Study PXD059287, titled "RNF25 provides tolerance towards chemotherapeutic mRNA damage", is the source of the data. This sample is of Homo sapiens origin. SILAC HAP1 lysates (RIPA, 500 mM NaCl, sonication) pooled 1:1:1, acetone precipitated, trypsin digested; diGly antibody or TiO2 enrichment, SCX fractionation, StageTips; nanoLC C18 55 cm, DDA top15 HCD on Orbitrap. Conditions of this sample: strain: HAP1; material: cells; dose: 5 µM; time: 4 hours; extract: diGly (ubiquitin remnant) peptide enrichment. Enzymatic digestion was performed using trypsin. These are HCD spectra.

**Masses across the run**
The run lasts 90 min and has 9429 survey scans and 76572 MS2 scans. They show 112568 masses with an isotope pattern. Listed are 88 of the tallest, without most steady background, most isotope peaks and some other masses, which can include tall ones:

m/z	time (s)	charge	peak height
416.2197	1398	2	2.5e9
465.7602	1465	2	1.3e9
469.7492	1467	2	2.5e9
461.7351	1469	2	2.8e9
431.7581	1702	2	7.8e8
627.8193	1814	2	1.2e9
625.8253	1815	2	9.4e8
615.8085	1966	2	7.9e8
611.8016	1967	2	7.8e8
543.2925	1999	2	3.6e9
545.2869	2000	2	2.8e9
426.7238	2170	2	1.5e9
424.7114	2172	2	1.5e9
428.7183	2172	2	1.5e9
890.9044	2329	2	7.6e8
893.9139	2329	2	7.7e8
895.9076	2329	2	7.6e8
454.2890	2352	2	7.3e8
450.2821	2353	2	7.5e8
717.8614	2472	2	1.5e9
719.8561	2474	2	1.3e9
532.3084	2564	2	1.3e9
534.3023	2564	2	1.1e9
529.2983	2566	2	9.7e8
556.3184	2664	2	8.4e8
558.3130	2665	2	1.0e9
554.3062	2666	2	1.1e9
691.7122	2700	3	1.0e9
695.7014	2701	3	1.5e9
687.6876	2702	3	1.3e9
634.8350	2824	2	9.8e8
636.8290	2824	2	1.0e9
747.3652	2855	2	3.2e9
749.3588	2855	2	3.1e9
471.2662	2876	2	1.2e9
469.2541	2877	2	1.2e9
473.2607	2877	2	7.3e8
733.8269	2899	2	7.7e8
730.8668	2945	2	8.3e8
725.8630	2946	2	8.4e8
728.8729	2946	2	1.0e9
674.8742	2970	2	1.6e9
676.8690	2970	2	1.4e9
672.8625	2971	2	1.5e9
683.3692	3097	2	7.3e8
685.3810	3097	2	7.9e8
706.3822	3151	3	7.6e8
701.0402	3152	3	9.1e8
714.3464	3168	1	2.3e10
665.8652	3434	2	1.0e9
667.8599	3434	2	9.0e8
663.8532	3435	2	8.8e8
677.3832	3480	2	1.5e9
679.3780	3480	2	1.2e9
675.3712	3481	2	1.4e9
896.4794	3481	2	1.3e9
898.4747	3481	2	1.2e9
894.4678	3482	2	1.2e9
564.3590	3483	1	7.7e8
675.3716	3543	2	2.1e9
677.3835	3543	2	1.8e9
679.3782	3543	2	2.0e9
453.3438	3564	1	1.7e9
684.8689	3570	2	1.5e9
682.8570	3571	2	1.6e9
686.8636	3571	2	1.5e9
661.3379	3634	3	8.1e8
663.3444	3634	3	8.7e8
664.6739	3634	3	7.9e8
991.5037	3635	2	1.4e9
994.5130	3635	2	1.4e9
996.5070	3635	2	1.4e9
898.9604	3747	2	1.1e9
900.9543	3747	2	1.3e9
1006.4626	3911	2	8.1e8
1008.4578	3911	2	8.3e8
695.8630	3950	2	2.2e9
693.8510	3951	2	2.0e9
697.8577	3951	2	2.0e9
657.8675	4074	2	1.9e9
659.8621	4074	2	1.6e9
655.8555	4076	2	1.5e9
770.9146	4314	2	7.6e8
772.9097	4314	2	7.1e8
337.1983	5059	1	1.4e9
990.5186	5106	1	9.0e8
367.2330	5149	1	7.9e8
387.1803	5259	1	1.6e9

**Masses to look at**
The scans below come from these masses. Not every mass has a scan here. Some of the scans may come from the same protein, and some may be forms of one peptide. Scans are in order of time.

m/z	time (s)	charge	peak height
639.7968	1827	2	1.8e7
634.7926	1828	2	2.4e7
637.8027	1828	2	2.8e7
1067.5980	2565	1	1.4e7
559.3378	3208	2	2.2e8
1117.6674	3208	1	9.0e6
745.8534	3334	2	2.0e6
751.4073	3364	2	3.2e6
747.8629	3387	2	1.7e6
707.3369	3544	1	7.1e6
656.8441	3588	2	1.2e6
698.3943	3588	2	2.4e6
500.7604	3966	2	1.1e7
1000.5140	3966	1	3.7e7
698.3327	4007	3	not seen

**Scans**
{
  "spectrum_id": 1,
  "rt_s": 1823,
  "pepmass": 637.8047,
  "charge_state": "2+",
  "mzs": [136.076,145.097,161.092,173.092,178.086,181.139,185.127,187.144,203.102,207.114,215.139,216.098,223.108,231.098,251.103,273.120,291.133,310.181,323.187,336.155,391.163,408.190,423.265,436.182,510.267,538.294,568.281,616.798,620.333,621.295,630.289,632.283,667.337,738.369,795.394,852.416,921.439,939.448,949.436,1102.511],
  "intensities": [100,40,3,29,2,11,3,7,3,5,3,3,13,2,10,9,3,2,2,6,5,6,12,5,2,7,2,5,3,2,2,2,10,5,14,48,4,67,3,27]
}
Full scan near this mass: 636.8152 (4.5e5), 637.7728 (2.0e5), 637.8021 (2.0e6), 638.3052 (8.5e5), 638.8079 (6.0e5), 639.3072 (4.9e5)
Peptide call: TAYSGGAEDLER[+6.0201] (prob. 0.99)
From: RNA-binding motif protein, X-linked 2 (RBMX2, Q9Y388)
Explained peaks:
136.08: Y immonium
939.45: y9+
852.42: y8+
145.10: a2+
173.09: b2+
1102.51: y10+
795.39: y7+
223.11: int(YS-CO)
423.27: y3+
181.14: y1+
251.10: int(YS)
667.34: y5+
273.12: int(SGGA)
538.29: y4+
336.16: b3+
738.37: y6+
921.44: y9-H2O+
310.18: y2+

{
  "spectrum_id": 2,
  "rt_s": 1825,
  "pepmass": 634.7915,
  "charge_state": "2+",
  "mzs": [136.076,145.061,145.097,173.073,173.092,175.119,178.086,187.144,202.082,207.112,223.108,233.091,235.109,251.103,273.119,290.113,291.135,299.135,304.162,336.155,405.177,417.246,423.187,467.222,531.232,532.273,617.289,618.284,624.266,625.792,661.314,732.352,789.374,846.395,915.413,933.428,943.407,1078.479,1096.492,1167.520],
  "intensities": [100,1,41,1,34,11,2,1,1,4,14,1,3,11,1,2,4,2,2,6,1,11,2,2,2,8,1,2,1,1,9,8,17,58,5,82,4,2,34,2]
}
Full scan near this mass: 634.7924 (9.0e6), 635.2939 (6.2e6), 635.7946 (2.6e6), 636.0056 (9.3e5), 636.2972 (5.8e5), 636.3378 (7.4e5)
Compared with scan 1, this peptide measures about 6.03 Da lighter. The peaks in common include that scan's b2+ and b3+. Moved by the same mass: that scan's y1+ to 175.12, y2+ to 304.16, y3+ to 417.25, y4+ to 532.27, y5+ to 661.31.
Peptide call: TAYSGGAEDLER (prob. 0.99)
From: RNA-binding motif protein, X-linked 2 (RBMX2, Q9Y388)
Explained peaks:
136.08: Y immonium
933.43: y9+
846.40: y8+
145.10: a2+
1096.49: y10+
173.09: b2+
789.37: y7+
223.11: int(YS-CO)
417.25: y3+
251.10: int(YS)
175.12: y1+
661.31: y5+
532.27: y4+
732.35: y6+
336.16: b3+
915.41: y9-H2O+
207.11: int(AY-CO)
235.11: int(AY)
1078.48: y10-H2O+
1167.52: y11+
304.16: y2+
423.19: b4+
467.22: y9++
145.06: int(SG)
405.18: b4-H2O+
273.12: int(SGGA)
625.79: precursor-H2O++
233.09: int(YS-H2O)
202.08: int(SGG)

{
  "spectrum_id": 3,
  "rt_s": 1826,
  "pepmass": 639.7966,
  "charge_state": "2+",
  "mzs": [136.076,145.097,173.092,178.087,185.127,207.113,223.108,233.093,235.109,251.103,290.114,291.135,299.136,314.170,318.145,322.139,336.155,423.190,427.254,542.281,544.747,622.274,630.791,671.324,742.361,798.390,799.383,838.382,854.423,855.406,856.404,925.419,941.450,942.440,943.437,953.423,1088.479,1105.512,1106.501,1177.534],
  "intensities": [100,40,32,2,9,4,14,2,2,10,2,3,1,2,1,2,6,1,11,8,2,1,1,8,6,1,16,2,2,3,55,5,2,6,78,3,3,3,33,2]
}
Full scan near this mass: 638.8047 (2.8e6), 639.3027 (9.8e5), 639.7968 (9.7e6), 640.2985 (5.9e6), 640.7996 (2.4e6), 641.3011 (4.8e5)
Relative to scan 2, this peptide measures about 10.01 Da heavier. Shared peaks include scan 2's b2+, b3+ and b4+. Moved by the same mass: scan 2's y1+ to 185.13, y2+ to 314.17, y3+ to 427.25, y4+ to 542.28, y5+ to 671.32.
Peptide call: TAYSGGAEDLER[+10.0083] (prob. 0.99)
From: RNA-binding motif protein, X-linked 2 (RBMX2, Q9Y388)
Explained peaks:
136.08: Y immonium
943.44: y9+
856.40: y8+
145.10: a2+
1106.50: y10+
173.09: b2+
799.38: y7+
223.11: int(YS-CO)
427.25: y3+
251.10: int(YS)
185.13: y1+
671.32: y5+
542.28: y4+
336.16: b3+
742.36: y6+
925.42: y9-H2O+
207.11: int(AY-CO)
1088.48: y10-H2O+
544.75: y10-H2O++
235.11: int(AY)
314.17: y2+
1177.53: y11+
233.09: int(YS-H2O)
322.14: int(AYS)
423.19: b4+
318.15: b3-H2O+
630.79: precursor-H2O++

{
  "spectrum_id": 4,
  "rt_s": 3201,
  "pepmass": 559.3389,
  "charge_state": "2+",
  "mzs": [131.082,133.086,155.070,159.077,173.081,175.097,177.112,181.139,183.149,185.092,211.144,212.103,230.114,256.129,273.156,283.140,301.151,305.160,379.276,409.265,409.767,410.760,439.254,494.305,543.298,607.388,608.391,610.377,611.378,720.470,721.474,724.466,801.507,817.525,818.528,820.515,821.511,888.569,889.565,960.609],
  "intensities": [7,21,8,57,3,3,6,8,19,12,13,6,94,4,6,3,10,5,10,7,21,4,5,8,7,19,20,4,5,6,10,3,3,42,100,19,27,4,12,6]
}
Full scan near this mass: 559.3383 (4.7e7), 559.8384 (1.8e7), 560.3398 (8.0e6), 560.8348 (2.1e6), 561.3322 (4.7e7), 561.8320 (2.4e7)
Peptide call: TGAAPIIDVVR[+6.0201] (prob. 0.99)
From: Large ribosomal subunit protein uL15 (RPL27A, P46776)
Explained peaks:
230.11: b3+
159.08: b2+
817.53: y7+
183.15: int(PI-CO)
607.39: y5+
211.14: int(PI)
379.28: y3+
301.15: b4+
494.31: y4+
181.14: y1+
131.08: a2+
409.27: y7++
212.10: b3-H2O+
720.47: y6+
273.16: a4+
439.25: int(PIID)
888.57: y8+
283.14: b4-H2O+

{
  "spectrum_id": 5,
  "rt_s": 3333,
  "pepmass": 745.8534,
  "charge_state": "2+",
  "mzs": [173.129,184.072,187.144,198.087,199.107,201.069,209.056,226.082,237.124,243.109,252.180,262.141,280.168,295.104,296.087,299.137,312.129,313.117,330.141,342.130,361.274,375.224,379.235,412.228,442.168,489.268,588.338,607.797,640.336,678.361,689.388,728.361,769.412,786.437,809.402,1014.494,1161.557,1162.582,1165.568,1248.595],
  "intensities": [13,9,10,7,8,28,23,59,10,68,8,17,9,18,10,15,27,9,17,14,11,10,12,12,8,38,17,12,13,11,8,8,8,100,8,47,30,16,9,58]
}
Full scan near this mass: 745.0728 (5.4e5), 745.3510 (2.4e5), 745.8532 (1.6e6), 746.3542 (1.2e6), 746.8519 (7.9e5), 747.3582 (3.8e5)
Peptide call: NQSFC[+125.0477]PTVNLDK (prob. 0.90)
From: Large ribosomal subunit protein uL15 (RPL27A, P46776)
Explained peaks:
786.44: y7+
243.11: b2+
226.08: b2-NH3+
1248.60: y10+
1014.49: y8+
489.27: y4+
1161.56: y9+
312.13: b3-H2O+
262.14: y2+
330.14: b3+
588.34: y5+
640.34: int(PTVNLD)
375.22: y3+
313.12: b3-NH3+
199.11: int(PT)
769.41: y7-NH3+
689.39: y6+

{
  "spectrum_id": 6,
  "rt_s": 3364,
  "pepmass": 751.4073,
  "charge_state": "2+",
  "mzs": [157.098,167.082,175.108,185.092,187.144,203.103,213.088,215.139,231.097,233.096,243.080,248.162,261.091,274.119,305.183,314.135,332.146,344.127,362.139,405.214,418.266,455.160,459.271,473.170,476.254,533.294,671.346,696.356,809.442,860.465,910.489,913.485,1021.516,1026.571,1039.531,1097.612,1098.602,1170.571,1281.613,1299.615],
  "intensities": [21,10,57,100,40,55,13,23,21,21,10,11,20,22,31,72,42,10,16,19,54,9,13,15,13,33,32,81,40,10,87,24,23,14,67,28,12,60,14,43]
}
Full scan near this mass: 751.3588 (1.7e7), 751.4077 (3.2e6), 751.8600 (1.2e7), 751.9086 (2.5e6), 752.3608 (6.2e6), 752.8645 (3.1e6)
Peptide call: unassigned
Part of the spectrum fits: TTEMETIYDLGTK [z=2] - b2+ 203.10, y2+ 248.16, y3+ 305.18, b3+ 332.15, y4+ 418.27, y5+ 533.29, y6+ 696.36, y7+ 809.44, y8+ 910.49, y9+ 1039.53, y10+ 1170.57, y11+ 1299.62

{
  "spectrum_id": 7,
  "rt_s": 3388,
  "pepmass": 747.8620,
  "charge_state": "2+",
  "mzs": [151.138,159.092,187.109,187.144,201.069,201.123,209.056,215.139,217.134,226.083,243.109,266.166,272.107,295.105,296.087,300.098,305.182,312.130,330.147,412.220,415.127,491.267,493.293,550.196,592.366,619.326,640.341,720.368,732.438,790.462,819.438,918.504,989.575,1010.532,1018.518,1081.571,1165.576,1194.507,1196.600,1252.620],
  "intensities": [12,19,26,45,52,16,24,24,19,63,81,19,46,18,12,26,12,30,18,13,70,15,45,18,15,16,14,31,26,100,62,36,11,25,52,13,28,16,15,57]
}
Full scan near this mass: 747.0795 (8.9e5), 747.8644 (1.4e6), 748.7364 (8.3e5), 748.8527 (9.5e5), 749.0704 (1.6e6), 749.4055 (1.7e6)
Against scan 5, this peptide measures about 4.02 Da heavier. Recurring here: scan 5's b2+ and b3+. Moved by the same mass: that scan's y2+ to 266.17, y4+ to 493.29, y5+ to 592.37, y7+ to 790.46, y8+ to 1018.52.
Peptide call: NQSFC[+125.0477]PTVNLDK[+4.0251] (prob. 0.90)
From: Large ribosomal subunit protein uL15 (RPL27A, P46776)
Explained peaks:
790.46: y7+
243.11: b2+
226.08: b2-NH3+
1252.62: y10+
1018.52: y8+
493.29: y4+
312.13: b3-H2O+
1165.58: y9+
266.17: y2+
330.15: b3+
201.12: int(TV)
592.37: y5+
412.22: int(PTVN)
151.14: y1+

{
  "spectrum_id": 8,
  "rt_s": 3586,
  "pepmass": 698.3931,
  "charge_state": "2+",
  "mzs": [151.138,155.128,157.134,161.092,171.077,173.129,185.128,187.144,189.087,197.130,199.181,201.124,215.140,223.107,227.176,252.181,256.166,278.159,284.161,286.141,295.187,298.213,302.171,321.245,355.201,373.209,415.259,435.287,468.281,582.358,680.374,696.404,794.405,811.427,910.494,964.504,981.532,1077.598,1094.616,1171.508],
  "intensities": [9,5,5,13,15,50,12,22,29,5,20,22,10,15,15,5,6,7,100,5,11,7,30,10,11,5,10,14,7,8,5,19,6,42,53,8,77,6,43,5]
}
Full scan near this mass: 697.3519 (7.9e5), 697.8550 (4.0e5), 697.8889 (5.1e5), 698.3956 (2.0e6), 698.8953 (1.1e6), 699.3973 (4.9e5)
Peptide call: STILAVDNFNGIK[+4.0251] (prob. 0.99)
From: RNA-binding motif protein, X-linked 2 (RBMX2, Q9Y388)
Explained peaks:
284.16: b3-H2O+
981.53: y9+
910.49: y8+
1094.62: y10+
811.43: y7+
302.17: b3+
189.09: b2+
187.14: int(TI-CO)
199.18: int(IL-CO)
696.40: y6+
171.08: b2-H2O+
227.18: int(IL)
435.29: y4+
161.09: a2+
185.13: int(LA)
215.14: int(TI)
415.26: b4+
321.25: y3+
151.14: y1+
582.36: y5+
964.50: y9-NH3+
468.28: b5-H2O+
298.21: int(ILA)
794.41: y7-NH3+
1077.60: y10-NH3+
157.13: int(LA-CO)
286.14: int(AVD)
197.13: int(TI-H2O)

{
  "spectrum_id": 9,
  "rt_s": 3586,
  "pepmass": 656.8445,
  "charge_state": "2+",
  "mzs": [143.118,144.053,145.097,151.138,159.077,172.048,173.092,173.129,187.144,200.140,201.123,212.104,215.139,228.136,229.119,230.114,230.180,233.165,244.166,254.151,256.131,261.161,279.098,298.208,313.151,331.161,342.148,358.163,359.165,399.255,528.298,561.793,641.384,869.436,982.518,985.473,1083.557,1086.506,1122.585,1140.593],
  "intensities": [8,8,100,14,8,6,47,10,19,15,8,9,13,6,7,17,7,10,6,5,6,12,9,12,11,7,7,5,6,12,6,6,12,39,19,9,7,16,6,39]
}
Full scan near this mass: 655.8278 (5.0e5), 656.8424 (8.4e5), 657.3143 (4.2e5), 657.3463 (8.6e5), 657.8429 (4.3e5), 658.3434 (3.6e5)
Peptide call: TAGTIC[+125.0477]LETFK[+4.0251] (prob. 0.90)
From: Eukaryotic peptide chain release factor GTP-binding subunit ERF3A (GSPT1, P15170) (or a close relative)
Explained peaks:
145.10: a2+
173.09: b2+
869.44: y6+
1140.59: y9+
982.52: y7+
187.14: int(TI-CO)
230.11: b3+
151.14: y1+
215.14: int(TI)
399.26: y3+
298.21: y2+
641.38: y5+
313.15: b4-H2O+
212.10: b3-H2O+
159.08: int(GT)
331.16: b4+
342.15: int(IC[+125.0477])
1083.56: y8+
528.30: y4+
1122.59: y9-H2O+
561.79: y9-H2O++

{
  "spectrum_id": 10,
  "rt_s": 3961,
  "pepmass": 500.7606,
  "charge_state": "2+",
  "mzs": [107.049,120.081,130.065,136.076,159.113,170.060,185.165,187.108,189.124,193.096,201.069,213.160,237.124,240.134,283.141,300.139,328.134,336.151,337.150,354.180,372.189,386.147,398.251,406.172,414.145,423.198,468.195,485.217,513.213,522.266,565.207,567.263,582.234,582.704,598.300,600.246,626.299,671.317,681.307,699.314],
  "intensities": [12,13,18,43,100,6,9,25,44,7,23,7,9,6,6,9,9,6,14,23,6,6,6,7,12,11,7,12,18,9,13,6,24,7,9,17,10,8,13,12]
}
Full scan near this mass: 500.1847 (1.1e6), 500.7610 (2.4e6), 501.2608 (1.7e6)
Peptide call: SVGGAC[+125.0477]VLVA (prob. 0.90)
From: Large ribosomal subunit protein uL15 (RPL27A, P46776)
Explained peaks:
159.11: a2+
189.12: y2+
187.11: b2+
582.23: b6-H2O+
354.18: b5-H2O+
600.25: b6+
681.31: b7-H2O+
414.15: int(GGAC[+125.0477])
699.31: b7+
328.13: int(C[+125.0477]V)
300.14: int(C[+125.0477]V-CO)
185.17: int(VL-CO)
671.32: a7+
213.16: int(VL)
283.14: b4-H2O+
372.19: b5+

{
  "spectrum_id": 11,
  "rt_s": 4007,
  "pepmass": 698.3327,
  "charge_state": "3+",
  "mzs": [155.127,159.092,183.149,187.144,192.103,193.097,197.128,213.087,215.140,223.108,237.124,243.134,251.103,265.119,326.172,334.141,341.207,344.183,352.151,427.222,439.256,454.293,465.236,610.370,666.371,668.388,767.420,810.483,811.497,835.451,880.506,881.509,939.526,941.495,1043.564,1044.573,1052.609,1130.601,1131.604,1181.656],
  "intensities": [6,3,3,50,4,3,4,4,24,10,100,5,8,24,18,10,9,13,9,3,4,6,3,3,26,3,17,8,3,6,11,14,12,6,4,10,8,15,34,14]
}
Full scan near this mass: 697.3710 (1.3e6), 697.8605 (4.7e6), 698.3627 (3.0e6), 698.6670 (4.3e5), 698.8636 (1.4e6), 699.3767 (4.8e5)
Peptide call: no confident match

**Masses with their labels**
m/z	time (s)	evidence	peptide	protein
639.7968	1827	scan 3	TAYSGGAEDLER[+10.0083]	RBMX2
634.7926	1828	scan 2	TAYSGGAEDLER	RBMX2
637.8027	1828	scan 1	TAYSGGAEDLER[+6.0201]	RBMX2
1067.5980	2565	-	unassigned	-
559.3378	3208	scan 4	TGAAPIIDVVR[+6.0201]	RPL27A
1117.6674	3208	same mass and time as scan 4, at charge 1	TGAAPIIDVVR[+6.0201]	RPL27A
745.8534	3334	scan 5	NQSFC[+125.0477]PTVNLDK	RPL27A
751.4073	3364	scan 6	unassigned	-
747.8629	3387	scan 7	NQSFC[+125.0477]PTVNLDK[+4.0251]	RPL27A
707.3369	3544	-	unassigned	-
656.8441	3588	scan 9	TAGTIC[+125.0477]LETFK[+4.0251]	GSPT1 (or a close relative)
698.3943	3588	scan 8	STILAVDNFNGIK[+4.0251]	RBMX2
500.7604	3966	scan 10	SVGGAC[+125.0477]VLVA	RPL27A
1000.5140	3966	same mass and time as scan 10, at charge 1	SVGGAC[+125.0477]VLVA	RPL27A
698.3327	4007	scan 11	unassigned	-

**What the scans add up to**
- Scans 1, 2, 3 and 8: 2 peptides of RNA-binding motif protein, X-linked 2 (RBMX2, Q9Y388). These scans cover residues 89-101 and 229-240 of its 322 residues.
- Scans 4, 5, 7 and 10: 3 peptides of Large ribosomal subunit protein uL15 (RPL27A, P46776). These scans cover residues 66-77, 95-105 and 139-148 of its 148 residues.